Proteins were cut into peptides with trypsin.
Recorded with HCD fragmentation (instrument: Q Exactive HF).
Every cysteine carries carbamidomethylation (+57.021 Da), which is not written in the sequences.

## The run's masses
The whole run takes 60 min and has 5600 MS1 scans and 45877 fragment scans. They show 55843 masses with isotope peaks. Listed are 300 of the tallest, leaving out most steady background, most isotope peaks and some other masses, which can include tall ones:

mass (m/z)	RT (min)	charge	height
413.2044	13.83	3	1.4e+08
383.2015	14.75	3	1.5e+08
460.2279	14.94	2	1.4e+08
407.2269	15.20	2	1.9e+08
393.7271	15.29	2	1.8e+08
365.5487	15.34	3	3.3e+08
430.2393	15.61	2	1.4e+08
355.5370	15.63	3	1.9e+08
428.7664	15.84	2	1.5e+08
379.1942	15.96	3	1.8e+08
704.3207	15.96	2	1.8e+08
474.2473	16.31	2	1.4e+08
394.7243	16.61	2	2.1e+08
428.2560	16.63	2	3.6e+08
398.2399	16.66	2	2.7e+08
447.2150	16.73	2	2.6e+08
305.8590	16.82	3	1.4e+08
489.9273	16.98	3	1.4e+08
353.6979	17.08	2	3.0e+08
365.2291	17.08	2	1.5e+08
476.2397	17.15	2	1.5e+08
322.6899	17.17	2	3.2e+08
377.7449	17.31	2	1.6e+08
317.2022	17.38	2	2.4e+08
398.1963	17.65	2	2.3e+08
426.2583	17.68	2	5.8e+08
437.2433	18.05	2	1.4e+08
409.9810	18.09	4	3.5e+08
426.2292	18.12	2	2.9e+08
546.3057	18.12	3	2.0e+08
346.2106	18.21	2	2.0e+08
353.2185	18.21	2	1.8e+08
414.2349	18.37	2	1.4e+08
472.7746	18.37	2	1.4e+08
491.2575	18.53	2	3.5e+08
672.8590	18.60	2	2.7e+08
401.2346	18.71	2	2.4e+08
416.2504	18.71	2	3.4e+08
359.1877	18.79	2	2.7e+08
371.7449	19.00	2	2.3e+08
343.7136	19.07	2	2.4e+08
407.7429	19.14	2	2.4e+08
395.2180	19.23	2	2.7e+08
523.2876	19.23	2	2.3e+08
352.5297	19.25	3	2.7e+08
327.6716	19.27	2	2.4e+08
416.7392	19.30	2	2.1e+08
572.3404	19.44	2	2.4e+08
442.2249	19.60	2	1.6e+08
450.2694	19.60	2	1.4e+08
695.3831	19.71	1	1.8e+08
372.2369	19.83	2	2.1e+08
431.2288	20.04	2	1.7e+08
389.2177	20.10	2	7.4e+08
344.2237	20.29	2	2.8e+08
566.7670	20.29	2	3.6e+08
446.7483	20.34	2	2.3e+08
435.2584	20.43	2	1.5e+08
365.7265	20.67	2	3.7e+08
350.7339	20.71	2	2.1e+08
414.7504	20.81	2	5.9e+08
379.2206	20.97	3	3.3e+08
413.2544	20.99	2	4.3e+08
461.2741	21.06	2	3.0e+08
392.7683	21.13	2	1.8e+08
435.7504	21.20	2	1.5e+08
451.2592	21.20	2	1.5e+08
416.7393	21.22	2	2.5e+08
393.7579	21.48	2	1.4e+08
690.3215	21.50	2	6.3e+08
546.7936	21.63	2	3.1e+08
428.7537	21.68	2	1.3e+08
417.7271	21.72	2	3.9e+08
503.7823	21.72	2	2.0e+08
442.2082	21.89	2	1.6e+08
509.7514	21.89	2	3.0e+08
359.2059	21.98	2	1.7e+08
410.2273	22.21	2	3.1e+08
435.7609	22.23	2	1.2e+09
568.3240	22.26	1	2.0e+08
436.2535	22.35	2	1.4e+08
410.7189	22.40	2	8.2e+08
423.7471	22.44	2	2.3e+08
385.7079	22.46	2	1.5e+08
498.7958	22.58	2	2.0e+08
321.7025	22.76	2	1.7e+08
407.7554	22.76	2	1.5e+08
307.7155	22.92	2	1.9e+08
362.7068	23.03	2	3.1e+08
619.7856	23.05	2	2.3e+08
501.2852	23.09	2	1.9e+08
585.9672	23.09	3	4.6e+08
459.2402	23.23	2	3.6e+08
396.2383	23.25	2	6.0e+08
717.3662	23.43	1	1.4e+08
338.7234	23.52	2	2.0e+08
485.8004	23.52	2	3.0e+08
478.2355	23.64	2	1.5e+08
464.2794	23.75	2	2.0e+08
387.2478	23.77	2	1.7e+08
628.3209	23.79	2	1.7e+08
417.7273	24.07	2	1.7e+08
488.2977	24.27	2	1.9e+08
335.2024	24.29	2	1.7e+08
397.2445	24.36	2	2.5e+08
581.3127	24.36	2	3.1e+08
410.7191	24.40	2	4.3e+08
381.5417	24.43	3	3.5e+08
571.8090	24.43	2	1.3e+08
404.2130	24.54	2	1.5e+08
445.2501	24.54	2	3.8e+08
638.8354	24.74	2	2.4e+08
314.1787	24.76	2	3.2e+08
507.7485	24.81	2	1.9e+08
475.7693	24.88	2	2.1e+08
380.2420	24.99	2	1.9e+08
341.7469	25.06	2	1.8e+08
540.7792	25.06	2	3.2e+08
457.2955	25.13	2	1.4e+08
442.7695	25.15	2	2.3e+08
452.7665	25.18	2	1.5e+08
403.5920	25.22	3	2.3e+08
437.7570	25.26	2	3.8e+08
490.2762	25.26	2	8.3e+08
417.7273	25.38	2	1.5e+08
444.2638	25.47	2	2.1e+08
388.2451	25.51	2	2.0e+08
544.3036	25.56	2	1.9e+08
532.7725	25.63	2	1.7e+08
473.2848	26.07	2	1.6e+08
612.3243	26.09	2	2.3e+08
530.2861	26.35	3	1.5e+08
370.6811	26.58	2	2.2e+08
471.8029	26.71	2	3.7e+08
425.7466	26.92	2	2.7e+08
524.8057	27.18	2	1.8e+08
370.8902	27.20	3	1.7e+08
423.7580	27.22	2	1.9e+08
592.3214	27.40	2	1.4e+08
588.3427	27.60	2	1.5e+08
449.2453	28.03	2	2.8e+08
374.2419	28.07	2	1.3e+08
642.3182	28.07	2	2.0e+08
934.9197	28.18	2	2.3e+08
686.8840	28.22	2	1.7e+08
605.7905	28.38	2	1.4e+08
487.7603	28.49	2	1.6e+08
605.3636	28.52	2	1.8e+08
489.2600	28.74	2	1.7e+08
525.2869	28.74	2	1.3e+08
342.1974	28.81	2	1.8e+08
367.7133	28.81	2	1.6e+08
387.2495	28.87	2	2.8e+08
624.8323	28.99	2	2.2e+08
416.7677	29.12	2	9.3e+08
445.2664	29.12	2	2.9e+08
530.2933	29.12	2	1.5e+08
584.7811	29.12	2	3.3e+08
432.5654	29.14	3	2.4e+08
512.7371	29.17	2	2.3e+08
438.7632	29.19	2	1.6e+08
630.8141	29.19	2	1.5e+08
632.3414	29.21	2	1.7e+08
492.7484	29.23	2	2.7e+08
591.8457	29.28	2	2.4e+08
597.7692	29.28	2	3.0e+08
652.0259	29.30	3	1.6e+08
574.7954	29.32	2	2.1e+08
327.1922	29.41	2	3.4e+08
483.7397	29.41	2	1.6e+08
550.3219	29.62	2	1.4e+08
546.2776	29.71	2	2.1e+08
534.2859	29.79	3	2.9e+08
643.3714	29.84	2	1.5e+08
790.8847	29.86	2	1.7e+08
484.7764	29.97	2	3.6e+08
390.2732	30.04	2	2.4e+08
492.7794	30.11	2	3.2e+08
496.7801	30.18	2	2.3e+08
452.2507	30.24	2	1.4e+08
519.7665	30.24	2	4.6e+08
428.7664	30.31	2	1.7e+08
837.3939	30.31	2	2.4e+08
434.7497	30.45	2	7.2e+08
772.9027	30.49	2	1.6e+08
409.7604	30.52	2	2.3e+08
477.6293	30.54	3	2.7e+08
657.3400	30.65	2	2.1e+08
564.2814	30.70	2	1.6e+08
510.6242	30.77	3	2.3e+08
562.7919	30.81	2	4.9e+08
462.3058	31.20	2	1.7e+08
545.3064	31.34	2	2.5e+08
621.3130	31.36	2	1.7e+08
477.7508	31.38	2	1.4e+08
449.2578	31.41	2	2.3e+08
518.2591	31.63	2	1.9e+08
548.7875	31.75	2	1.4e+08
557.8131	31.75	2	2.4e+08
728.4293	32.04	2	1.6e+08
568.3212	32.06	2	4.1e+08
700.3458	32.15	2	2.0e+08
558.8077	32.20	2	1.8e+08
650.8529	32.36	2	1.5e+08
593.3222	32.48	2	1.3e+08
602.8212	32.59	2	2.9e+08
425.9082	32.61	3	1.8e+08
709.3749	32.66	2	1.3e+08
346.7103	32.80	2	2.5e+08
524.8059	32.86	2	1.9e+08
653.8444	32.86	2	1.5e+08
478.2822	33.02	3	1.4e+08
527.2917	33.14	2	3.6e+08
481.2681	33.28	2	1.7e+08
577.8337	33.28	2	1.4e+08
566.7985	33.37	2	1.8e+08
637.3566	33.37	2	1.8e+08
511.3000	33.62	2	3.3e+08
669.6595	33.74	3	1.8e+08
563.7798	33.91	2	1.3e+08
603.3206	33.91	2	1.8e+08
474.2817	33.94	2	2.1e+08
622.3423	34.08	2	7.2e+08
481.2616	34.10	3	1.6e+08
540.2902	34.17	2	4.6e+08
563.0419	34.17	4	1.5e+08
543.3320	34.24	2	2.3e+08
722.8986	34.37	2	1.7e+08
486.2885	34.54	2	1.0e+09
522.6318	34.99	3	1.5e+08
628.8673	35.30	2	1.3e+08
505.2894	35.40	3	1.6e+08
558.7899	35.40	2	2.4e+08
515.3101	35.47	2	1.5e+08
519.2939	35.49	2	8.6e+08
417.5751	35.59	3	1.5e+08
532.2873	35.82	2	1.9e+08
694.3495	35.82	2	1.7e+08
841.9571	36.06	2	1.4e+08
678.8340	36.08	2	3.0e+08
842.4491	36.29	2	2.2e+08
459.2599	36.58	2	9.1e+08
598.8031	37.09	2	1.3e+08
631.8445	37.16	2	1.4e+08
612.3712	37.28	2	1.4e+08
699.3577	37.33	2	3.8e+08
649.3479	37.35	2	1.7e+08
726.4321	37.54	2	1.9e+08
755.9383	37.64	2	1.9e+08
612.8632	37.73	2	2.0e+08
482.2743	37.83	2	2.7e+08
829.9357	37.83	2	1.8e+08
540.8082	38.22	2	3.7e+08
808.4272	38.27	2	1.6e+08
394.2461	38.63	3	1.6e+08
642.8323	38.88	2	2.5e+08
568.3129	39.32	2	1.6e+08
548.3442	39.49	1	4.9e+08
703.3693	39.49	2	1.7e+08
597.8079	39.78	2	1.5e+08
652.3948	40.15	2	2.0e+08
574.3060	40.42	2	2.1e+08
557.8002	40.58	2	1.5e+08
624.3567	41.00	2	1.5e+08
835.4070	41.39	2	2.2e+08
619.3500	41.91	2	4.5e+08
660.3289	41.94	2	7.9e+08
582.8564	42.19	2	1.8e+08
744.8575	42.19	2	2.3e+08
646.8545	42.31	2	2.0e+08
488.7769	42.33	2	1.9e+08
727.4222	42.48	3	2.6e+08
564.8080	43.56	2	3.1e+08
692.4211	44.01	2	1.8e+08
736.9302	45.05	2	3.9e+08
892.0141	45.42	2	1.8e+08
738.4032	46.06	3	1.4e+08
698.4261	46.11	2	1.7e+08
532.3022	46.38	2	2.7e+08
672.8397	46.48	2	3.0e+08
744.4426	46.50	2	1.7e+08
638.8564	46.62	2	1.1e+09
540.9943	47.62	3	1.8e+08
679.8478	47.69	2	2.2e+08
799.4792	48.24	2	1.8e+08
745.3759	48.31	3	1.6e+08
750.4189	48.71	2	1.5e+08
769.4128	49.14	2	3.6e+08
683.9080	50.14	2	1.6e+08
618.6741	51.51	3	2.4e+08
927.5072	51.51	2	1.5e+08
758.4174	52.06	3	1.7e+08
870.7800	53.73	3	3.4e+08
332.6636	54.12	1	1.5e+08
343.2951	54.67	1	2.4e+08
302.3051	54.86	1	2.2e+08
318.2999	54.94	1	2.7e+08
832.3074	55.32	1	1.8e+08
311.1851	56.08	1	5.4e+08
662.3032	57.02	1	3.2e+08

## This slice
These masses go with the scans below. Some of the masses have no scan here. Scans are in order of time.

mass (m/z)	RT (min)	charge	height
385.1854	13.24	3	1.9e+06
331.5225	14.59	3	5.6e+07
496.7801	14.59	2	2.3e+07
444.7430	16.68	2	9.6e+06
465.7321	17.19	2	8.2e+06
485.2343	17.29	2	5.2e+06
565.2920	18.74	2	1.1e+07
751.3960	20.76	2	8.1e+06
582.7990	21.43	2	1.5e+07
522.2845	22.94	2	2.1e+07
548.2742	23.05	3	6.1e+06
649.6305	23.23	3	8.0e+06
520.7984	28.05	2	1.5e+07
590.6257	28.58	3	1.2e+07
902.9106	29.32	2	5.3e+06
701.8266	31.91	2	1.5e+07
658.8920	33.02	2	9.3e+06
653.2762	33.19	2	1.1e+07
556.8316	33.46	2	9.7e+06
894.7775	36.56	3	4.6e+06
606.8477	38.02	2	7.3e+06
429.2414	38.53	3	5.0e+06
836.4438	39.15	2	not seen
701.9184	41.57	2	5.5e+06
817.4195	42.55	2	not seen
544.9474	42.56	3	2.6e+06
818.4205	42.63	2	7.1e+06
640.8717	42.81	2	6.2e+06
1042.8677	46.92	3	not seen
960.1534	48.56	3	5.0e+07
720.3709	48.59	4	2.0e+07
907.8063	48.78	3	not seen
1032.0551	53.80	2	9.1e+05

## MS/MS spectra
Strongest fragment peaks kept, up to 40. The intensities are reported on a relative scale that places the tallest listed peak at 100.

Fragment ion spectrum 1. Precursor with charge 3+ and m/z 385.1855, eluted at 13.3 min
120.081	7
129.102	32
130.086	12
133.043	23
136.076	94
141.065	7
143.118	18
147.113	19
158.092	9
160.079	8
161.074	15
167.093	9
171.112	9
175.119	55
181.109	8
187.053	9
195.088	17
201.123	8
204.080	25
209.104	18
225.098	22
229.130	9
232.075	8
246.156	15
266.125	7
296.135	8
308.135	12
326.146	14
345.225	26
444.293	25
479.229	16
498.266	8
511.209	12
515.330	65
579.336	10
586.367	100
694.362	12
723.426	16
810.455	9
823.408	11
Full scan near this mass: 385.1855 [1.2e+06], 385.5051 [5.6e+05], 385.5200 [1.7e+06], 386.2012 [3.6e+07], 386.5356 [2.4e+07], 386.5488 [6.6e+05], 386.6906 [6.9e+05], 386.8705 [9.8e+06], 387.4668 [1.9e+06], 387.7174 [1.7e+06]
Peak annotations:
| m/z | ion |
|---|---|
| 133.043 | a1 |
| 158.092 | y1-NH3 |
| 175.119 | y1 |
| 204.080 | a2 |
| 232.075 | b2 |
| 579.336 | y5 |
| 694.362 | y6 |
| 823.408 | y7 |
First choice: CAVEDGHPLR (high)

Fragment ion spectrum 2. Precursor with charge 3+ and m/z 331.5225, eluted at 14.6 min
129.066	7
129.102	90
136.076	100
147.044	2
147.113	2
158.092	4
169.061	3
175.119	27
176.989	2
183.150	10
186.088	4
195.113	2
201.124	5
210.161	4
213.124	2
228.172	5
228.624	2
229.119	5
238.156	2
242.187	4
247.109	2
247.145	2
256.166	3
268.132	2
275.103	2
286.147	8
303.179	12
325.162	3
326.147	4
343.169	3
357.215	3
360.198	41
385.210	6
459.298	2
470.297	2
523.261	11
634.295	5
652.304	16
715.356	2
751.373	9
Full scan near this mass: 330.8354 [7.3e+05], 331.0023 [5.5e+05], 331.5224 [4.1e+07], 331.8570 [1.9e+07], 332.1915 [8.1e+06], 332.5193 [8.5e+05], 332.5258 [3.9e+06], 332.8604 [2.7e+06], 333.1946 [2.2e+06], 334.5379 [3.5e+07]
Peak annotations:
| m/z | ion |
|---|---|
| 136.076 | immonium Y |
| 158.092 | y1-NH3 |
| 175.119 | y1 |
| 186.088 | GQ internal |
| 201.124 | VE-CO internal |
| 228.172 | KV internal |
| 229.119 | VE internal |
| 242.187 | b2 |
| 303.179 | y2 |
| 343.169 | y3-NH3 |
| 357.215 | KVE internal |
| 360.198 | y3 |
| 470.297 | b4 |
| 523.261 | y4 |
| 634.295 | y5-H2O |
| 652.304 | y5 |
| 751.373 | y6 |
First choice: IKVEYGQR (high)

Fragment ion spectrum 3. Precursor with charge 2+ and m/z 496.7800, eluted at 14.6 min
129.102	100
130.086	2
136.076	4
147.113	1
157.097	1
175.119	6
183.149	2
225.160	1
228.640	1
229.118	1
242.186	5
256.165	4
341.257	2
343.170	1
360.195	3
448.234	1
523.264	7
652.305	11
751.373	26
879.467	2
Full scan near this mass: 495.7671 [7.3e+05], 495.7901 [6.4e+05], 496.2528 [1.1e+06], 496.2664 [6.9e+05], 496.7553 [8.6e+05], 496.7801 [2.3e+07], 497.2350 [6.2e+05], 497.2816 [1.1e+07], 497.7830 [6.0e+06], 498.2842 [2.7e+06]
Same neutral mass as scan 2, at another charge and at about the same time. Recurring here: scan 2's b2, y1, y3, y4, y5 and y6.
Peak annotations:
| m/z | ion |
|---|---|
| 136.076 | immonium Y |
| 175.119 | y1 |
| 225.160 | b2-NH3 |
| 242.186 | b2 |
| 341.257 | b3 |
| 343.170 | y3-NH3 |
| 360.195 | y3 |
| 523.264 | y4 |
| 652.305 | y5 |
| 751.373 | y6 |
| 879.467 | y7 |
First choice: IKVEYGQR (high)

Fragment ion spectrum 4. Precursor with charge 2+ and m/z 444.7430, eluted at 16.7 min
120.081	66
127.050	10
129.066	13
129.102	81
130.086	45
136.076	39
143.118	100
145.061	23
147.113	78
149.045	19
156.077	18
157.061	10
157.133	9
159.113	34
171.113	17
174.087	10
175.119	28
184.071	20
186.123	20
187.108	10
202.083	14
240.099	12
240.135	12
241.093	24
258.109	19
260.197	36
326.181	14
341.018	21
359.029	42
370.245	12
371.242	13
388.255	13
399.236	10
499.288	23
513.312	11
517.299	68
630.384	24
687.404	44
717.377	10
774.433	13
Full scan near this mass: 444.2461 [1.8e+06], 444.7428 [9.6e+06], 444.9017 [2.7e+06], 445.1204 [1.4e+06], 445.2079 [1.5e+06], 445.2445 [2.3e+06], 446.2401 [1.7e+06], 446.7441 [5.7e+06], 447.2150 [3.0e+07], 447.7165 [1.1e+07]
Peak annotations:
| m/z | ion |
|---|---|
| 129.102 | y1-H2O |
| 130.086 | y1-NH3 |
| 147.113 | y1 |
| 174.087 | a3 |
| 184.071 | b3-H2O |
| 202.083 | b3 |
| 241.093 | b4-H2O |
| 260.197 | y2 |
| 370.245 | y3-H2O |
| 388.255 | y3 |
| 499.288 | y4-H2O |
| 517.299 | y4 |
| 630.384 | y5 |
| 687.404 | y6 |
| 774.433 | y7 |
First choice: GGSGIEQLK (high)

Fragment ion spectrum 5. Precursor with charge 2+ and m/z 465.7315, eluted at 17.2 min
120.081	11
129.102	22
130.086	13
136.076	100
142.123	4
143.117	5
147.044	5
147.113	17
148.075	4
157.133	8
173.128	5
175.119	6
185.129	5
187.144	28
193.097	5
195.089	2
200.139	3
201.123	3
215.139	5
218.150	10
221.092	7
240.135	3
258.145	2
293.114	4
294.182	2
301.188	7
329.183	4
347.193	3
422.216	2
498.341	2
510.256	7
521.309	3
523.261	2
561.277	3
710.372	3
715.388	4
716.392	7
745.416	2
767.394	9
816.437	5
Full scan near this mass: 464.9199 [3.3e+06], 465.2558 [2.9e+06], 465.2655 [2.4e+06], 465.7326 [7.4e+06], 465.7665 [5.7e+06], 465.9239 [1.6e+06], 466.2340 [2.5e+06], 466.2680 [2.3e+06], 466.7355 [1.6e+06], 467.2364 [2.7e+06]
Peak annotations:
| m/z | ion |
|---|---|
| 129.102 | y1-H2O |
| 130.086 | y1-NH3 |
| 136.076 | immonium Y |
| 147.113 | y1 |
| 193.097 | a2 |
| 200.139 | y2-H2O |
| 201.123 | y2-NH3 |
| 218.150 | y2 |
| 221.092 | b2 |
| 240.135 | GSI-H2O internal |
| 258.145 | GSI internal |
| 293.114 | YE internal |
| 329.183 | y3-H2O |
| 347.193 | y3 |
| 510.256 | y4 |
| 710.372 | y6 |
| 767.394 | y7 |
First choice: YGSIYEAK (high)

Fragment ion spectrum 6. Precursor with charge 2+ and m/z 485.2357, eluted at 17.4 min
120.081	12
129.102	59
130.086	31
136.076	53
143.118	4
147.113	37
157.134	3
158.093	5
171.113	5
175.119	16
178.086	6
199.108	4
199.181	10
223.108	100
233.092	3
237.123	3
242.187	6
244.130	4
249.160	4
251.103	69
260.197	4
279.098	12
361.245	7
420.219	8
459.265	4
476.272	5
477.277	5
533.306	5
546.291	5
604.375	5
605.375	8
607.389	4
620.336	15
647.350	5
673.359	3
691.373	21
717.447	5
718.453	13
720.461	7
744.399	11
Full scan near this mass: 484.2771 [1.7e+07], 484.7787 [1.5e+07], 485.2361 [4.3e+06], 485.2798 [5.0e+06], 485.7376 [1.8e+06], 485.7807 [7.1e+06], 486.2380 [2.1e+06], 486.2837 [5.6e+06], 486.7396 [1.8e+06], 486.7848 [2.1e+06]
Peak annotations:
| m/z | ion |
|---|---|
| 136.076 | immonium Y |
| 158.093 | y1-NH3 |
| 175.119 | y1 |
| 251.103 | a2 |
| 279.098 | b2 |
| 420.219 | y4 |
| 533.306 | y5 |
| 620.336 | y6 |
| 673.359 | y7-H2O |
| 691.373 | y7 |
First choice: DYASLSGTR (high)

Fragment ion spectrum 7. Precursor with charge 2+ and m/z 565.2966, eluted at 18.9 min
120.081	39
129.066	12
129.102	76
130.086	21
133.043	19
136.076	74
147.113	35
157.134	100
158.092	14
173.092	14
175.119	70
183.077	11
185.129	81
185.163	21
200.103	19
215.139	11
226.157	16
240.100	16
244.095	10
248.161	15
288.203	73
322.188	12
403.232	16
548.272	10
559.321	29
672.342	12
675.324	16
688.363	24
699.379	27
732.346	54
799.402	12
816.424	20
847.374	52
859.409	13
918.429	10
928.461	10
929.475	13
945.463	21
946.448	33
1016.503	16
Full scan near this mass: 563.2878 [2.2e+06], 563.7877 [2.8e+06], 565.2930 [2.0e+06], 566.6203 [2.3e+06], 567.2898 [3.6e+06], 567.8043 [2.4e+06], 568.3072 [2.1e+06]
Peak annotations:
| m/z | ion |
|---|---|
| 157.134 | a2 |
| 158.092 | y1-NH3 |
| 175.119 | y1 |
| 185.129 | b2 |
| 288.203 | y2 |
| 403.232 | y3 |
| 559.321 | y5 |
| 688.363 | y6 |
| 799.402 | y7-NH3 |
| 816.424 | y7 |
| 945.463 | y8 |
| 1016.503 | y9 |
First choice: LAEQEGVDIR (high)
Looks chimeric with: ALVDGPCSGVR, 2+, precursor 565.78. Ions: y6 675.324, y7 732.346, y8 847.374, y9 946.448

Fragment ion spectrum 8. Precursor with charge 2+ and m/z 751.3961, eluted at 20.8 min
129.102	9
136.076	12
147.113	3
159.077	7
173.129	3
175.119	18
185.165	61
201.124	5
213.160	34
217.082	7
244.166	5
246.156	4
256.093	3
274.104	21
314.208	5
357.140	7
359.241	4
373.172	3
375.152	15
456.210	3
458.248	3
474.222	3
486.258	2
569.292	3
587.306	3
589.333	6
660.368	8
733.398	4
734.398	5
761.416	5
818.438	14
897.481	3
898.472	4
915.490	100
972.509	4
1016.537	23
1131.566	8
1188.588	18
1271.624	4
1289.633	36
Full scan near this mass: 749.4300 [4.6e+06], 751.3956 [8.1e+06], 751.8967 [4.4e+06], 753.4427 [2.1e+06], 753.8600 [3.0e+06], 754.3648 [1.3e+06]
Peak annotations:
| m/z | ion |
|---|---|
| 159.077 | TG internal |
| 173.129 | VT-CO internal |
| 175.119 | y1 |
| 185.165 | a2 |
| 201.124 | VT internal |
| 213.160 | b2 |
| 217.082 | DT internal |
| 246.156 | y2 |
| 256.093 | TGD-H2O internal |
| 274.104 | TGD internal |
| 314.208 | b3 |
| 359.241 | y3 |
| 373.172 | VTGD internal |
| 375.152 | TGDT internal |
| 458.248 | y9 2+ |
| 486.258 | b5 |
| 569.292 | b6-H2O |
| 587.306 | b6 |
| 589.333 | y5 |
| 660.368 | y6 |
| 761.416 | y7 |
| 818.438 | y8 |
| 897.481 | y9-H2O |
| 898.472 | y9-NH3 |
| 915.490 | y9 |
| 1016.537 | y10 |
| 1131.566 | y11 |
| 1188.588 | y12 |
| 1271.624 | y13-H2O |
| 1289.633 | y13 |
First choice: IVTGDTPGTATEIAR (high)

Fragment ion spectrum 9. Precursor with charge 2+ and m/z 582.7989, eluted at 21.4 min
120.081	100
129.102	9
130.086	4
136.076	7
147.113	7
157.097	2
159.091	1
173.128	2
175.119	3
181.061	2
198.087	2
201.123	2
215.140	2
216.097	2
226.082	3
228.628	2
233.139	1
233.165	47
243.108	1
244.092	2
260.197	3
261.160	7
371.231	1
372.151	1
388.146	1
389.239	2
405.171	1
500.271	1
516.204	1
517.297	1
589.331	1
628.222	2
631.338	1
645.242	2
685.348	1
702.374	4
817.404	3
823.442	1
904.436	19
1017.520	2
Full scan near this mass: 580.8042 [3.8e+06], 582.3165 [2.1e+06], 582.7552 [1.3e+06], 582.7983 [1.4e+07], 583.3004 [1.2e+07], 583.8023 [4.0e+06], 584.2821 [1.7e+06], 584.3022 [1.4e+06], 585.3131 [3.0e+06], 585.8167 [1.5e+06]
Peak annotations:
| m/z | ion |
|---|---|
| 120.081 | immonium F |
| 129.102 | y1-H2O |
| 130.086 | y1-NH3 |
| 147.113 | y1 |
| 173.128 | LS-CO internal |
| 201.123 | LS internal |
| 233.165 | a2 |
| 243.108 | NQ internal |
| 260.197 | y2 |
| 261.160 | b2 |
| 371.231 | y3-H2O |
| 372.151 | NQE internal |
| 388.146 | SDAN internal |
| 389.239 | y3 |
| 500.271 | y4-NH3 |
| 517.297 | y4 |
| 631.338 | y5 |
| 685.348 | y6-NH3 |
| 702.374 | y6 |
| 817.404 | y7 |
| 904.436 | y8 |
| 1017.520 | y9 |
First choice: FLSDANQELK (high)

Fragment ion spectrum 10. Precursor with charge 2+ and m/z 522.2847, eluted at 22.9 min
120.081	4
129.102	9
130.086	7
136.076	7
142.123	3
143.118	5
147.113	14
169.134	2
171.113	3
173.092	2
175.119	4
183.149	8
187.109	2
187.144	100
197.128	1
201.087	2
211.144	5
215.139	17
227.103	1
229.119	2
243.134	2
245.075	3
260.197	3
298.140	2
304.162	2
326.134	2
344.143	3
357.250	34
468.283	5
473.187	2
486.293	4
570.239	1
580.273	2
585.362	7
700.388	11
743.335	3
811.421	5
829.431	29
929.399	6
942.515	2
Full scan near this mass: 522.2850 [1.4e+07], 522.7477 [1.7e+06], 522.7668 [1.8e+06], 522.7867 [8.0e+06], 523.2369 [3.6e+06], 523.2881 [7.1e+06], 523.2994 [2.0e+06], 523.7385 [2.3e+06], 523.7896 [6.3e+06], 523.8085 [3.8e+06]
Peak annotations:
| m/z | ion |
|---|---|
| 129.102 | y1-H2O |
| 130.086 | y1-NH3 |
| 147.113 | y1 |
| 183.149 | PI-CO internal |
| 187.144 | a2 |
| 197.128 | b2-H2O |
| 211.144 | PI internal |
| 215.139 | b2 |
| 227.103 | EP internal |
| 229.119 | VE internal |
| 243.134 | LE internal |
| 245.075 | ED internal |
| 260.197 | y2 |
| 326.134 | EDV-H2O internal |
| 344.143 | EDV internal |
| 357.250 | y3 |
| 468.283 | y4-H2O |
| 473.187 | EDVE internal |
| 486.293 | y4 |
| 585.362 | y5 |
| 700.388 | y6 |
| 811.421 | y7-H2O |
| 829.431 | y7 |
| 942.515 | y8 |
First choice: TLEDVEPIK (high)

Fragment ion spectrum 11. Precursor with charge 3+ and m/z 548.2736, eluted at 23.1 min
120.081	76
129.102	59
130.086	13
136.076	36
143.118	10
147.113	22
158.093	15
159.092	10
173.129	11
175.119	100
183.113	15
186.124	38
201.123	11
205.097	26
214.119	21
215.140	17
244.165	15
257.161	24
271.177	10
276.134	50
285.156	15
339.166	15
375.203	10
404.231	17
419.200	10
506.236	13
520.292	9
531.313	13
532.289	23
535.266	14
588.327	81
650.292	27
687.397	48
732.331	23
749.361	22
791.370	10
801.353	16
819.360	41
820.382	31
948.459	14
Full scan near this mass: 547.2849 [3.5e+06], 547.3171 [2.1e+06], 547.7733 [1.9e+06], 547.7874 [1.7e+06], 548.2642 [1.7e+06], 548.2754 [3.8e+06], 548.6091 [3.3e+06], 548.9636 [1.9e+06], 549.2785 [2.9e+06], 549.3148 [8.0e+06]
Peak annotations:
| m/z | ion |
|---|---|
| 120.081 | immonium F |
| 158.093 | y1-NH3 |
| 159.092 | immonium W |
| 175.119 | y1 |
| 419.200 | b3 |
| 506.236 | b4 |
| 531.313 | y4 |
| 588.327 | y5 |
| 687.397 | y6 |
| 732.331 | b6 |
| 791.370 | a7 |
| 801.353 | b7-H2O |
| 819.360 | b7 |
First choice: RFDSPESHVGVAWR (high)

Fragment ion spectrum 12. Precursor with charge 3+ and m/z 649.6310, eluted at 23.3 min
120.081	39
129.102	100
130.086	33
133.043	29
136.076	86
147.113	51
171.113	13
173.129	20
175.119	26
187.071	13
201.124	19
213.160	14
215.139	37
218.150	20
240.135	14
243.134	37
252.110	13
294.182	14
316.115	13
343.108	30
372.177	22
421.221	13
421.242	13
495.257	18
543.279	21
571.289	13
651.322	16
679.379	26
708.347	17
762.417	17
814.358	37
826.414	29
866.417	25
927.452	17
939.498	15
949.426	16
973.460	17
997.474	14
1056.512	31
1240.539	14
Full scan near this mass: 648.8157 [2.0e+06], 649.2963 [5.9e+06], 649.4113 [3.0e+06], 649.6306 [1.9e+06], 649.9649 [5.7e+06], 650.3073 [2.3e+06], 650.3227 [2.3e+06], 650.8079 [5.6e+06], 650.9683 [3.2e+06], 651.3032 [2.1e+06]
Peak annotations:
| m/z | ion |
|---|---|
| 120.081 | immonium F |
| 129.102 | y1-H2O |
| 130.086 | y1-NH3 |
| 136.076 | immonium Y |
| 147.113 | y1 |
| 240.135 | b2-H2O |
| 294.182 | y2 |
| 316.115 | EDA internal |
| 543.279 | b5 |
| 571.289 | y4 |
| 708.347 | y5 |
| 866.417 | y7 |
| 949.426 | b9 |
| 1240.539 | y11 |
First choice: KEDAVYGGEMSAHNYFK picked at isotope +1 (high)

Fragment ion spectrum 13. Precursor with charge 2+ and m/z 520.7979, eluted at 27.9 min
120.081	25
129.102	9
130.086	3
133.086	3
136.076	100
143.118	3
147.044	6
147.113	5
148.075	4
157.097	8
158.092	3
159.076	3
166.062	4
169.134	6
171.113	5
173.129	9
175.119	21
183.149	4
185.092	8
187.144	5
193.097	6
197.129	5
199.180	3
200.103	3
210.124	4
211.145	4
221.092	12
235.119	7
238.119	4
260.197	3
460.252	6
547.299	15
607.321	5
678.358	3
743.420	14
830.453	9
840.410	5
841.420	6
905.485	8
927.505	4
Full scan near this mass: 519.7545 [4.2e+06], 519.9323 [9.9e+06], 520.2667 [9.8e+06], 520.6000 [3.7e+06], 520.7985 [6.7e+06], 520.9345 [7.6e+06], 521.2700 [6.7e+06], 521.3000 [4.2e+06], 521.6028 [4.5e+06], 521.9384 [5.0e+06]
Peak annotations:
| m/z | ion |
|---|---|
| 120.081 | immonium F |
| 158.092 | y1-NH3 |
| 175.119 | y1 |
| 183.149 | a2 |
| 211.145 | b2 |
| 547.299 | y4 |
| 743.420 | y6 |
| 830.453 | y7 |
| 927.505 | y8 |
First choice: IPSPVPQFR (fairly high)
Looks chimeric with: YGTPPHGGLAFGLDR, 3+, precursor 519.93. Ions: b2 221.092, y4 460.252, y5 607.321, y6 678.358, y9 905.485

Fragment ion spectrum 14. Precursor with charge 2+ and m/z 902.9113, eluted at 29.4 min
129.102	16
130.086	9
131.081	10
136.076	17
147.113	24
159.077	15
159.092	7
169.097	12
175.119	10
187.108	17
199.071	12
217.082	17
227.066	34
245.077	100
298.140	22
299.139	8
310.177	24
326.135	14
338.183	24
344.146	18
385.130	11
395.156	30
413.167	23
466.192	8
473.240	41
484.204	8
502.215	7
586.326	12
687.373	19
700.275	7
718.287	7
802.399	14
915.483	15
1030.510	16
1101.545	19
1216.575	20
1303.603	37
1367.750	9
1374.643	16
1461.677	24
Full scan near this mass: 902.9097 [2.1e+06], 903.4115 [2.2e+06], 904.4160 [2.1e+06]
Peak annotations:
| m/z | ion |
|---|---|
| 129.102 | y1-H2O |
| 130.086 | y1-NH3 |
| 131.081 | SA-CO internal |
| 136.076 | immonium Y |
| 147.113 | y1 |
| 159.077 | SA internal |
| 169.097 | VS-H2O internal |
| 187.108 | VS internal |
| 217.082 | a2 |
| 227.066 | b2-H2O |
| 245.077 | b2 |
| 310.177 | y2 |
| 326.135 | b3-H2O |
| 344.146 | b3 |
| 413.167 | b4-H2O |
| 473.240 | y3 |
| 484.204 | b5-H2O |
| 502.215 | b5 |
| 586.326 | y4 |
| 687.373 | y5 |
| 802.399 | y6 |
| 915.483 | y7 |
| 1030.510 | y8 |
| 1101.545 | y9 |
| 1216.575 | y10 |
| 1303.603 | y11 |
| 1374.643 | y12 |
| 1461.677 | y13 |
First choice: EDVSASDADLDTIYYK (high)

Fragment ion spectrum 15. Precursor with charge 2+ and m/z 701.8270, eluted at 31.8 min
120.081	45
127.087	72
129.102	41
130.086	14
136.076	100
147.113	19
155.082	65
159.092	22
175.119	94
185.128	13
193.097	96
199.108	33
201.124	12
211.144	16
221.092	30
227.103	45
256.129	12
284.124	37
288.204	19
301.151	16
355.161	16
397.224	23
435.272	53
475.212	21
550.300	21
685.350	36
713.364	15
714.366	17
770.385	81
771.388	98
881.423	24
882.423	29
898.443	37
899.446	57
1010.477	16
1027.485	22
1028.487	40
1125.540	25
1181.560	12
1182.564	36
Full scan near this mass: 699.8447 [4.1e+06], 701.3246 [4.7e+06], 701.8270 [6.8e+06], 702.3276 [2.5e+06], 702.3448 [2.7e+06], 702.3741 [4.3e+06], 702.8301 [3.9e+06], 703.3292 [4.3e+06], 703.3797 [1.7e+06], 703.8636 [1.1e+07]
Peak annotations:
| m/z | ion |
|---|---|
| 120.081 | immonium F |
| 127.087 | GP-CO internal |
| 136.076 | immonium Y |
| 155.082 | GP internal |
| 175.119 | y1 |
| 193.097 | a2 |
| 199.108 | PE-CO internal |
| 221.092 | b2 |
| 227.103 | PE internal |
| 284.124 | GPE internal |
| 288.204 | y2 |
| 355.161 | PEQ internal |
| 435.272 | y3 |
| 550.300 | y4 |
| 713.364 | y5 |
| 714.366 | y5 iso1 |
| 770.385 | y6 |
| 771.388 | y6 iso1 |
| 881.423 | y7-NH3 |
| 882.423 | y7-NH3 iso1 |
| 898.443 | y7 |
| 899.446 | y7 iso1 |
| 1027.485 | y8 |
| 1028.487 | y8 iso1 |
| 1181.560 | y10 |
| 1182.564 | y10 iso1 |
First choice: GYGPEQGYDFLR picked at isotope +1 (high)

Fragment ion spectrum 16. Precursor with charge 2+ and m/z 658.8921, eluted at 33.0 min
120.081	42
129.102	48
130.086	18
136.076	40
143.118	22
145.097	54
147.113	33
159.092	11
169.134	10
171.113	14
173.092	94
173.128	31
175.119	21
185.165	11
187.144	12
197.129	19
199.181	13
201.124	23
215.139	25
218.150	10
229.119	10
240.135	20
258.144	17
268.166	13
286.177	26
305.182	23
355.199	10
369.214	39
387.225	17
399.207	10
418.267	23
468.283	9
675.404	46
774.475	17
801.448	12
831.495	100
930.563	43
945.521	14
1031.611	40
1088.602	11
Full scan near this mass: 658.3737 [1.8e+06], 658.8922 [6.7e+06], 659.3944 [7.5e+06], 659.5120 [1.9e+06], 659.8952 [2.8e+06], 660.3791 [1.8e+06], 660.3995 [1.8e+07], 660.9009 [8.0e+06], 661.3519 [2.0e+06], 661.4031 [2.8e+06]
Peak annotations:
| m/z | ion |
|---|---|
| 129.102 | y1-H2O |
| 130.086 | y1-NH3 |
| 145.097 | a2 |
| 147.113 | y1 |
| 173.092 | b2 |
| 187.144 | LT-CO internal |
| 197.129 | LT-H2O internal |
| 201.124 | y2-NH3 |
| 215.139 | LT internal |
| 218.150 | y2 |
| 240.135 | TVG-H2O internal |
| 258.144 | TVG internal |
| 268.166 | b3-H2O |
| 286.177 | b3 |
| 305.182 | y3 |
| 369.214 | b4-H2O |
| 387.225 | b4 |
| 418.267 | y4 |
| 468.283 | b5-H2O |
| 675.404 | y7 |
| 774.475 | y8 |
| 831.495 | y9 |
| 930.563 | y10 |
| 1031.611 | y11 |
First choice: TALTVGVGTVLSAK (high)

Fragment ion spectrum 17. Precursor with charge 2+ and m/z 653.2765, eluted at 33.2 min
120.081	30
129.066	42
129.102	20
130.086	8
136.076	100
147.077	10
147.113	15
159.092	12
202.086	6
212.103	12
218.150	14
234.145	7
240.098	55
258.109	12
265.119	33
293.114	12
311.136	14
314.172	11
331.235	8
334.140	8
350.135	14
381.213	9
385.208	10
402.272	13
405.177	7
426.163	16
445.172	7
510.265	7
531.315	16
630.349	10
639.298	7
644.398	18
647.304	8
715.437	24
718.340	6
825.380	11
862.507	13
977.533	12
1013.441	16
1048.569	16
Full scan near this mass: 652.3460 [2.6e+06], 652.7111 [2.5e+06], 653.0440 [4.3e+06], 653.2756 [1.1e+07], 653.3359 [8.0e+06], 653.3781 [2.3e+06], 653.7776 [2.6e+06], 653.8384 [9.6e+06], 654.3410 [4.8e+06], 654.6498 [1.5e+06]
Peak annotations:
| m/z | ion |
|---|---|
| 120.081 | immonium F |
| 129.102 | y1-H2O |
| 130.086 | y1-NH3 |
| 136.076 | immonium Y |
| 147.113 | y1 |
| 159.092 | immonium W |
| 234.145 | y2 |
| 265.119 | a2 |
| 293.114 | b2 |
| 350.135 | b3 |
| 381.213 | y3 |
| 445.172 | WEE internal |
| 639.298 | y5 |
| 825.380 | y6 |
| 1013.441 | y8 |
First choice: YEGMWEEFSK (high)
Looks chimeric with: EQADFAIEALAK, 2+, precursor 653.34. Ions: y2 218.150, b2 258.109, y3 331.235, y4 402.272, y5 531.315, y6 644.398, y7 715.437, y8 862.507, y9 977.533, y10 1048.569

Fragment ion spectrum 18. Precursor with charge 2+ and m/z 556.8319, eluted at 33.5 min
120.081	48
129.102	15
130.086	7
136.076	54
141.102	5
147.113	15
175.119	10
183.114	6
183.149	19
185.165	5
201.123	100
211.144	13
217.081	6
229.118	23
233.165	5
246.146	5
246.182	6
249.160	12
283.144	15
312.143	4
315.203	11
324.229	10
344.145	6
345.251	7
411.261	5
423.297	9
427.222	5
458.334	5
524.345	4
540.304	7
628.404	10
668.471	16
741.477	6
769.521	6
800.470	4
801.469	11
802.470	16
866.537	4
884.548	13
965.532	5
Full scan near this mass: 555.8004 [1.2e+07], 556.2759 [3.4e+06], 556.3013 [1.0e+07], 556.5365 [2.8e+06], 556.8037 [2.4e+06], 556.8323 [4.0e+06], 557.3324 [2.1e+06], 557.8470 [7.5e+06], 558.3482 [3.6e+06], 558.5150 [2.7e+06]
Peak annotations:
| m/z | ion |
|---|---|
| 129.102 | y1-H2O |
| 130.086 | y1-NH3 |
| 147.113 | y1 |
| 201.123 | a2 |
| 229.118 | b2 |
| 246.182 | y2 |
| 324.229 | PII internal |
| 344.145 | b3 |
| 345.251 | y3 |
| 423.297 | PIIV internal |
| 427.222 | LDTP internal |
| 458.334 | y4 |
| 668.471 | y6 |
| 769.521 | y7 |
| 866.537 | y8-H2O |
| 884.548 | y8 |
First choice: DLDTPIIVVK (high)

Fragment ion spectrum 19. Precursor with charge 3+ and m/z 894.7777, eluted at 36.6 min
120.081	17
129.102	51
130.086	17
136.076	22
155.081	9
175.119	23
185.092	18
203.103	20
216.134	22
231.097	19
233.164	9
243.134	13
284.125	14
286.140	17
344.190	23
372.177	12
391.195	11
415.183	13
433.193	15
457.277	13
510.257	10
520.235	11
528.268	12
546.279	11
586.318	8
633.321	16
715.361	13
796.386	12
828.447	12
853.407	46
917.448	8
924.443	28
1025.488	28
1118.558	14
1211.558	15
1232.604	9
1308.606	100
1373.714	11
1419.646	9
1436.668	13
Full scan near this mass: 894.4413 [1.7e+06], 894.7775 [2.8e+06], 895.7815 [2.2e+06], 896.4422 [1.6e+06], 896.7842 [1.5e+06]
Peak annotations:
| m/z | ion |
|---|---|
| 136.076 | immonium Y |
| 155.081 | PG internal |
| 175.119 | y1 |
| 185.092 | b2-H2O |
| 203.103 | b2 |
| 216.134 | SK internal |
| 231.097 | TE internal |
| 243.134 | EL internal |
| 284.125 | PGE internal |
| 286.140 | b3-H2O |
| 372.177 | LEE internal |
| 391.195 | y3 |
| 415.183 | b4-H2O |
| 433.193 | b4 |
| 457.277 | ISKQ internal |
| 520.235 | y4 |
| 528.268 | b5-H2O |
| 546.279 | b5 |
| 633.321 | y5 |
| 796.386 | y6 |
| 853.407 | y7 |
| 917.448 | b8 |
| 924.443 | y8 |
| 1025.488 | y9 |
| 1211.558 | y11 |
| 1308.606 | y12 |
| 1373.714 | b12 |
| 1419.646 | y13-NH3 |
| 1436.668 | y13 |
First choice: TTTELLEEISKQPGETAGYLETDR picked at isotope +1 (high)

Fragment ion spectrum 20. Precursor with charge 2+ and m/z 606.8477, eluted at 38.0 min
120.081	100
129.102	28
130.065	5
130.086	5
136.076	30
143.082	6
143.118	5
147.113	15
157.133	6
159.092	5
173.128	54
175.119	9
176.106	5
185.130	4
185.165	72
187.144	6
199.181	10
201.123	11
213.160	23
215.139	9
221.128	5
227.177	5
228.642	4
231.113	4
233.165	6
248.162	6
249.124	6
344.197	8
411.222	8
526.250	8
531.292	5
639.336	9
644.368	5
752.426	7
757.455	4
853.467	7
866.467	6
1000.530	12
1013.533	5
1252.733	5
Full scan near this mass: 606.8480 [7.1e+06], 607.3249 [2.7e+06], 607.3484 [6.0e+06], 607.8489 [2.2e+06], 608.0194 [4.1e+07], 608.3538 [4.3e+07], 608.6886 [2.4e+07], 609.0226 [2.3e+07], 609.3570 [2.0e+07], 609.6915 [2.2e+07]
Peak annotations:
| m/z | ion |
|---|---|
| 120.081 | immonium F |
| 129.102 | y1-H2O |
| 130.086 | y1-NH3 |
| 136.076 | immonium Y |
| 147.113 | y1 |
| 185.165 | a2 |
| 187.144 | TI-CO internal |
| 199.181 | II-CO internal |
| 213.160 | b2 |
| 215.139 | TI internal |
| 221.128 | FT-CO internal |
| 227.177 | II internal |
| 231.113 | FT-H2O internal |
| 248.162 | y2 |
| 249.124 | FT internal |
| 411.222 | y3 |
| 526.250 | y4 |
| 639.336 | y5 |
| 752.426 | y6 |
| 853.467 | y7 |
| 1000.530 | y8 |
First choice: VIFTIIDYTK (high)

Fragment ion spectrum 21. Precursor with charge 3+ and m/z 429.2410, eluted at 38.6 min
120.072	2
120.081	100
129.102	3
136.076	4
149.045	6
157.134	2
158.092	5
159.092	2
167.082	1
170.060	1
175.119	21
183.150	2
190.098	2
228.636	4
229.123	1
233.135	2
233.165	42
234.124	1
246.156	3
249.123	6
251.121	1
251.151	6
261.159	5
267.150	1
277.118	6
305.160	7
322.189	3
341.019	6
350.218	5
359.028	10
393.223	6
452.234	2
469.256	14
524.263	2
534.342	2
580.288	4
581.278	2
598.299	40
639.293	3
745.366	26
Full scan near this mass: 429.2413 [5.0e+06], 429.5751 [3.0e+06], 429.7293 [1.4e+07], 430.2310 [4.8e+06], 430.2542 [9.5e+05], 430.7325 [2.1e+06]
Peak annotations:
| m/z | ion |
|---|---|
| 120.081 | immonium F |
| 158.092 | y1-NH3 |
| 175.119 | y1 |
| 246.156 | y2 |
| 251.151 | b2 |
| 350.218 | b3 |
| 393.223 | y3 |
| 524.263 | y4 |
| 534.342 | b5 |
| 639.293 | y5 |
First choice: LHVLALDMFAR (high)

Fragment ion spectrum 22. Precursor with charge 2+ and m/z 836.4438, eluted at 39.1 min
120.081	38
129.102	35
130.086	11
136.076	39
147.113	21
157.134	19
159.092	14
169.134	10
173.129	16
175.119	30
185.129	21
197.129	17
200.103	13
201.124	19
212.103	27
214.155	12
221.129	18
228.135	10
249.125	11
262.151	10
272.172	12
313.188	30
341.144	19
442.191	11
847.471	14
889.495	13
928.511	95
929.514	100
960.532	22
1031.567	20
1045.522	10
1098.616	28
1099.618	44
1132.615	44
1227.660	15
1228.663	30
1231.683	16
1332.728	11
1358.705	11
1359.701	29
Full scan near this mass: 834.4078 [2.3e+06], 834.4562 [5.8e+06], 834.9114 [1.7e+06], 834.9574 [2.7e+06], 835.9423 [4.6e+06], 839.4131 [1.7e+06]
Peak annotations:
| m/z | ion |
|---|---|
| 157.134 | a2 |
| 175.119 | y1 |
| 185.129 | b2 |
| 262.151 | y2 |
| 313.188 | b3 |
| 928.511 | y8 |
| 929.514 | y8 iso1 |
| 1098.616 | y10 |
| 1099.618 | y10 iso1 |
| 1227.660 | y11 |
| 1228.663 | y11 iso1 |
| 1358.705 | y12 |
| 1359.701 | y12 iso1 |
First choice: LAQMEGLPVEEVLSR picked at isotope +1 (high)

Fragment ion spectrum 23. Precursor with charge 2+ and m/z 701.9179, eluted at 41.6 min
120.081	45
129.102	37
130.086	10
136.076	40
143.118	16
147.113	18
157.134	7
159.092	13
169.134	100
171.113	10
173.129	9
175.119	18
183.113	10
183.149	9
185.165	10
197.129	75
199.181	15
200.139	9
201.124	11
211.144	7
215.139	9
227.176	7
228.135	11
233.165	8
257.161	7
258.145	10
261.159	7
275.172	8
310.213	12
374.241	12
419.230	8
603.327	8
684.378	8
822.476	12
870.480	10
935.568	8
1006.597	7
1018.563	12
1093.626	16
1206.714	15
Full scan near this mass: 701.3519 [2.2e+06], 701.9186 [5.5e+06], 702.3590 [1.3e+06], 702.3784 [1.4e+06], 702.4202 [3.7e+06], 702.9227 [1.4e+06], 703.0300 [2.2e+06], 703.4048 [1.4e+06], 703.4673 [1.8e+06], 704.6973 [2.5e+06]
Peak annotations:
| m/z | ion |
|---|---|
| 120.081 | immonium F |
| 129.102 | y1-H2O |
| 130.086 | y1-NH3 |
| 147.113 | y1 |
| 169.134 | a2 |
| 173.129 | LS-CO internal |
| 183.113 | LS-H2O internal |
| 197.129 | b2 |
| 200.139 | VQ-CO internal |
| 201.124 | LS internal |
| 228.135 | VQ internal |
| 233.165 | FI-CO internal |
| 257.161 | y2-H2O |
| 258.145 | y2-NH3 |
| 261.159 | FI internal |
| 275.172 | y2 |
| 310.213 | b3 |
| 374.241 | y3 |
| 822.476 | y7 |
| 935.568 | y8 |
| 1006.597 | y9 |
| 1093.626 | y10 |
| 1206.714 | y11 |
First choice: PVLSALSTFIVQK (high)

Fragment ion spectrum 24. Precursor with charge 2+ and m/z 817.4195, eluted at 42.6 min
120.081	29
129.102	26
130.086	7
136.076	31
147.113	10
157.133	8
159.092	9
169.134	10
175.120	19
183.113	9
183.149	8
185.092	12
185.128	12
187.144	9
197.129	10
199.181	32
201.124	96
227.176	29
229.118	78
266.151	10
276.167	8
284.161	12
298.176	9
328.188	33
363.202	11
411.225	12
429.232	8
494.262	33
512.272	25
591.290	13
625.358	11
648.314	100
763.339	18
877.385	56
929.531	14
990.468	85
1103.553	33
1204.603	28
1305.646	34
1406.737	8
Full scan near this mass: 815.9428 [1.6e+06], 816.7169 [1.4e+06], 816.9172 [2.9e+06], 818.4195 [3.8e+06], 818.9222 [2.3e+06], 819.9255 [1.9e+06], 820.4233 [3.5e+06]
Peak annotations:
| m/z | ion |
|---|---|
| 175.120 | y1 |
| 199.181 | IL-CO internal |
| 201.124 | a2 |
| 227.176 | IL internal |
| 229.118 | b2 |
| 276.167 | y2 |
| 328.188 | b3 |
| 363.202 | y3 |
| 411.225 | b4-H2O |
| 429.232 | b4 |
| 512.272 | b5-H2O |
| 591.290 | y5 |
| 625.358 | b6-H2O |
| 648.314 | y6 |
| 763.339 | y7 |
| 877.385 | y8 |
| 990.468 | y9 |
| 1103.553 | y10 |
| 1204.603 | y11 |
| 1305.646 | y12 |
First choice: DIVTTILNDGPMSTR picked at isotope +1 (high)

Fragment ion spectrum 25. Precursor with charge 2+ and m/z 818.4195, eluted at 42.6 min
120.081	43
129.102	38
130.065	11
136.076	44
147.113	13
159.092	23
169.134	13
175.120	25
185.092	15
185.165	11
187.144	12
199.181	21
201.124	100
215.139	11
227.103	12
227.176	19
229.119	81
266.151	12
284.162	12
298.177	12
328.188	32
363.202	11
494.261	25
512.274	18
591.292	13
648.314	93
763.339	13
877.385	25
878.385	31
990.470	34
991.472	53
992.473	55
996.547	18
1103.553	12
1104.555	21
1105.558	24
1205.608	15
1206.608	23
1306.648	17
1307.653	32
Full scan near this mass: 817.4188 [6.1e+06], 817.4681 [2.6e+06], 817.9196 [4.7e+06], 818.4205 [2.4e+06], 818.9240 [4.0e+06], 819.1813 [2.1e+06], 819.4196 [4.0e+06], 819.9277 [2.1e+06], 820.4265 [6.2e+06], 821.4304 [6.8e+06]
Peak annotations:
| m/z | ion |
|---|---|
| 175.120 | y1 |
| 187.144 | TI-CO internal |
| 199.181 | IL-CO internal |
| 201.124 | a2 |
| 215.139 | TI internal |
| 227.176 | IL internal |
| 229.119 | b2 |
| 328.188 | b3 |
| 363.202 | y3 |
| 512.274 | b5-H2O |
| 591.292 | y5 |
| 648.314 | y6 |
| 763.339 | y7 |
| 877.385 | y8 |
| 878.385 | y8 iso1 |
| 990.470 | y9 |
| 991.472 | y9 iso1 |
| 992.473 | y9 iso2 |
| 1103.553 | y10 |
| 1104.555 | y10 iso1 |
| 1105.558 | y10 iso2 |
First choice: DIVTTILNDGPMSTR picked at isotope +3 (high)

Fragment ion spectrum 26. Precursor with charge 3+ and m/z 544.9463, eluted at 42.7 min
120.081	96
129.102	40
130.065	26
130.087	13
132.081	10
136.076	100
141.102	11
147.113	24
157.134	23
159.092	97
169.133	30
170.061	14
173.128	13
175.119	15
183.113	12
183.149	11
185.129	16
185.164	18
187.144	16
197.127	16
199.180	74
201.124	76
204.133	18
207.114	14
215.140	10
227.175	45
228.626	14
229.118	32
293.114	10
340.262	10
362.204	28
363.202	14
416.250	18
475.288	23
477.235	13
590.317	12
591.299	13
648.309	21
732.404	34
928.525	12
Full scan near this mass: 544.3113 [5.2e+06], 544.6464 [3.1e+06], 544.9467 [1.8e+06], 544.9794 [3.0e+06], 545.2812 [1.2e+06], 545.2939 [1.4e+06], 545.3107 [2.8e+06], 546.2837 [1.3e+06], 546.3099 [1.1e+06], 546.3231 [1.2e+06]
Peak annotations:
| m/z | ion |
|---|---|
| 175.119 | y1 |
| 201.124 | a2 |
| 229.118 | b2 |
| 363.202 | y3 |
| 591.299 | y5 |
| 648.309 | y6 |
First choice: DIVTTILNDGPMSTR (fairly high)
Looks chimeric with: IILAYEPVWAIGTGK, 3+, precursor 544.31. Ions: y1 147.113, y2 204.133, b2 227.175, b3 340.262, y4 362.204, y5 475.288, y7 732.404, y9 928.525

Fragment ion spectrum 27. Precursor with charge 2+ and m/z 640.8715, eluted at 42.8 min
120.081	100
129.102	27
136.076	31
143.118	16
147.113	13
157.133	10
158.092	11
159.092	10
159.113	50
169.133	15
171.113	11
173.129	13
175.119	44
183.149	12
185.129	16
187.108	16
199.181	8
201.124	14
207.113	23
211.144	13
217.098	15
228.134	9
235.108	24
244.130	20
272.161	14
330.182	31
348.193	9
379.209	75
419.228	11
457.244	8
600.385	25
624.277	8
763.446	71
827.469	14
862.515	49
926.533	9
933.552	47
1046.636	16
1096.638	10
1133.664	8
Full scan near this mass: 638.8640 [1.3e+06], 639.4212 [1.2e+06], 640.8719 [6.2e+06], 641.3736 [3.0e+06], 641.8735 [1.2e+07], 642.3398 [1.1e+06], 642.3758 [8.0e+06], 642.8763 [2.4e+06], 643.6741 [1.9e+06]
Peak annotations:
| m/z | ion |
|---|---|
| 120.081 | immonium F |
| 136.076 | immonium Y |
| 143.118 | AV-CO internal |
| 157.133 | LA-CO internal |
| 158.092 | y1-NH3 |
| 171.113 | AV internal |
| 173.129 | SL-CO internal |
| 175.119 | y1 |
| 185.129 | LA internal |
| 201.124 | SL internal |
| 207.113 | a2 |
| 217.098 | b2-H2O |
| 235.108 | b2 |
| 272.161 | SLA internal |
| 330.182 | b3-H2O |
| 348.193 | b3 |
| 419.228 | b4 |
| 600.385 | y5 |
| 763.446 | y6 |
| 862.515 | y7 |
| 933.552 | y8 |
| 1046.636 | y9 |
| 1133.664 | y10 |
First choice: FSLAVYAQLIR (high)

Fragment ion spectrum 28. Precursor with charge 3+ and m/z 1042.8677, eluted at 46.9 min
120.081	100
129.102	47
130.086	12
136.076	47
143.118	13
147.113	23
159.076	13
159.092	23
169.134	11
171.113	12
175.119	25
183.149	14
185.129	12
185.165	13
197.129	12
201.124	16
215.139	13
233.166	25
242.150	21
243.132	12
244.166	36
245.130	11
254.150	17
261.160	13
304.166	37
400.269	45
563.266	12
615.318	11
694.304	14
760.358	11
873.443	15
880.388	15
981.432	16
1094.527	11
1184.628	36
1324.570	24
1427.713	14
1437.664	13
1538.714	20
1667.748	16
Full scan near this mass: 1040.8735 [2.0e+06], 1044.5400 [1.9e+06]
Peak annotations:
| m/z | ion |
|---|---|
| 120.081 | immonium F |
| 129.102 | y1-H2O |
| 130.086 | y1-NH3 |
| 147.113 | y1 |
| 159.076 | b2 |
| 244.166 | y2 |
| 254.150 | b3-H2O |
| 1427.713 | y26 2+ |
First choice: ASLSAQGLCETISFALTNEATFDKLNVPK picked at isotope +1 (low)

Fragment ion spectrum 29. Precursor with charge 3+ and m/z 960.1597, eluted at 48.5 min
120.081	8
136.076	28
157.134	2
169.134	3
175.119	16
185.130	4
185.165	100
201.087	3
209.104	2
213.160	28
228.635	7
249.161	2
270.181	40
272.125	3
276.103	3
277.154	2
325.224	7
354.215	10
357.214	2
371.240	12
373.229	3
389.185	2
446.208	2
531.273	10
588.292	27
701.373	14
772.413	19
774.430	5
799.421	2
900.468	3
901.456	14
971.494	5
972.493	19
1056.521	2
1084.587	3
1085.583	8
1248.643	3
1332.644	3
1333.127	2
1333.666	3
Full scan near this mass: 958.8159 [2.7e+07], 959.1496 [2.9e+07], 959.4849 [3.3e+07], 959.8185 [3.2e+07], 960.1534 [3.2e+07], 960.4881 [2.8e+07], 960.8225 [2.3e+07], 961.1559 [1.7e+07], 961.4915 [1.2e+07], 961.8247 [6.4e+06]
Peak annotations:
| m/z | ion |
|---|---|
| 120.081 | immonium F |
| 136.076 | immonium Y |
| 175.119 | y1 |
| 209.104 | b2 |
| 389.185 | b7-NH3 2+ |
| 799.421 | y7 |
| 900.468 | y8 |
| 971.494 | y9 |
| 1056.521 | b9 |
| 1084.587 | y10 |
First choice: AHQNTLEVYPSFLFFLATGGIYHPR (fairly high)

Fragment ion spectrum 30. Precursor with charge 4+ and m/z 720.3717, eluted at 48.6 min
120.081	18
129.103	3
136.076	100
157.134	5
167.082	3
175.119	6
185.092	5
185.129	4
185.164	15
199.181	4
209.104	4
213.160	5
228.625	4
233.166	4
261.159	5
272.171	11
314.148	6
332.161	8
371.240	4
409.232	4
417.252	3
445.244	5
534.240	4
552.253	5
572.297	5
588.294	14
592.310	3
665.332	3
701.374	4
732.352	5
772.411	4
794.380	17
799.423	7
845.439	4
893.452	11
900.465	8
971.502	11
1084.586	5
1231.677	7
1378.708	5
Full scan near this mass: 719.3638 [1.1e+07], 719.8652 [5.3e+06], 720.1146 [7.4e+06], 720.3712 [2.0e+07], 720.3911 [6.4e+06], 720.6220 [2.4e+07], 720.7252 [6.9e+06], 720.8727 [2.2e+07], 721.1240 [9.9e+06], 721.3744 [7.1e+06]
Same neutral mass as scan 29, in a different charge state and at about the same time. The peaks in common include that scan's b2, y1, y7, y8, y9 and y10.
Peak annotations:
| m/z | ion |
|---|---|
| 120.081 | immonium F |
| 136.076 | immonium Y |
| 157.134 | LA-CO internal |
| 167.082 | PS-H2O internal |
| 175.119 | y1 |
| 185.092 | PS internal |
| 185.129 | LA internal |
| 209.104 | b2 |
| 233.166 | FL-CO internal |
| 261.159 | FL internal |
| 272.171 | y2 |
| 314.148 | PSF-H2O internal |
| 332.161 | PSF internal |
| 409.232 | y3 |
| 445.244 | PSFL internal |
| 534.240 | b5-H2O |
| 552.253 | b5 |
| 572.297 | y4 |
| 592.310 | PSFLF internal |
| 665.332 | b6 |
| 794.380 | b7 |
| 799.423 | y7 |
| 893.452 | b8 |
| 900.465 | y8 |
| 971.502 | y9 |
| 1084.586 | y10 |
| 1231.677 | y11 |
| 1378.708 | y12 |
First choice: AHQNTLEVYPSFLFFLATGGIYHPR (high)

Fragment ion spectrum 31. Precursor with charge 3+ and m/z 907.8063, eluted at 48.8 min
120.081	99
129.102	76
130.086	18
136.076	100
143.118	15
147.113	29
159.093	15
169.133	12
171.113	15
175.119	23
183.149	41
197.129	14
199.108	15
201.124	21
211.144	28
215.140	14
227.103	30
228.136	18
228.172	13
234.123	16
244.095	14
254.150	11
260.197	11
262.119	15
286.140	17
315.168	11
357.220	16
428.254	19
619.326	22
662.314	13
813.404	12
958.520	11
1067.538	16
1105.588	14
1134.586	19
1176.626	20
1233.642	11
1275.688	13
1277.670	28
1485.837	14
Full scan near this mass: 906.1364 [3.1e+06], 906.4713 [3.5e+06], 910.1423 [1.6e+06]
Peak annotations: no assignments
First choice: unidentified

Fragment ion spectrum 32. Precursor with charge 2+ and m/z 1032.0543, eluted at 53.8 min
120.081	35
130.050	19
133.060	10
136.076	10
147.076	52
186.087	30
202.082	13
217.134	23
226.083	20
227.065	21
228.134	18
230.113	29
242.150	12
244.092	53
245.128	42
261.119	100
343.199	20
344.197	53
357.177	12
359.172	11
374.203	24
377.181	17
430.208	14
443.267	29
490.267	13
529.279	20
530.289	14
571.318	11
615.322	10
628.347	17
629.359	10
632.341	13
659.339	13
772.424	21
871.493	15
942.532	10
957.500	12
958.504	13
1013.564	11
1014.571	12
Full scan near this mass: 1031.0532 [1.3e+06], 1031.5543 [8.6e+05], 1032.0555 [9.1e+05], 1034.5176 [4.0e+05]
Peak annotations: no assignments
First choice: no peptide assigned

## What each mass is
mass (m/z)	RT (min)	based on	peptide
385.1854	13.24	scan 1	CAVEDGHPLR
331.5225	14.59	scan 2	IKVEYGQR
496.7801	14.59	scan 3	IKVEYGQR
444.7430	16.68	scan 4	GGSGIEQLK
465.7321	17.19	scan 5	YGSIYEAK
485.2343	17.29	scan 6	DYASLSGTR
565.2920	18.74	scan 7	LAEQEGVDIR
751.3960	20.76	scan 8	IVTGDTPGTATEIAR
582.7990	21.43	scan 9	FLSDANQELK
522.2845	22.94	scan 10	TLEDVEPIK
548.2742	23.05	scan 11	RFDSPESHVGVAWR
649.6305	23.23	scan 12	KEDAVYGGEMSAHNYFK picked at isotope +1
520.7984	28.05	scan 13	IPSPVPQFR
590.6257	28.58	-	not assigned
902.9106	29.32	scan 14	EDVSASDADLDTIYYK
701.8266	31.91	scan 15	GYGPEQGYDFLR picked at isotope +1
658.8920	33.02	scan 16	TALTVGVGTVLSAK
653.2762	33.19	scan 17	YEGMWEEFSK
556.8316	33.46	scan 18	DLDTPIIVVK
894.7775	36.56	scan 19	TTTELLEEISKQPGETAGYLETDR picked at isotope +1
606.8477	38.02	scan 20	VIFTIIDYTK
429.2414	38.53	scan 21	LHVLALDMFAR
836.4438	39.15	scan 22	LAQMEGLPVEEVLSR picked at isotope +1
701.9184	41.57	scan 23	PVLSALSTFIVQK
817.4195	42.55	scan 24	DIVTTILNDGPMSTR picked at isotope +1
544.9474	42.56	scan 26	DIVTTILNDGPMSTR
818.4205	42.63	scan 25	DIVTTILNDGPMSTR picked at isotope +3
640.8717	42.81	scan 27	FSLAVYAQLIR
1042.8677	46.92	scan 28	ASLSAQGLCETISFALTNEATFDKLNVPK picked at isotope +1 (uncertain)
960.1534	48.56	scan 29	AHQNTLEVYPSFLFFLATGGIYHPR
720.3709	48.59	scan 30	AHQNTLEVYPSFLFFLATGGIYHPR
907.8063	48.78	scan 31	not assigned
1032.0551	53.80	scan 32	not assigned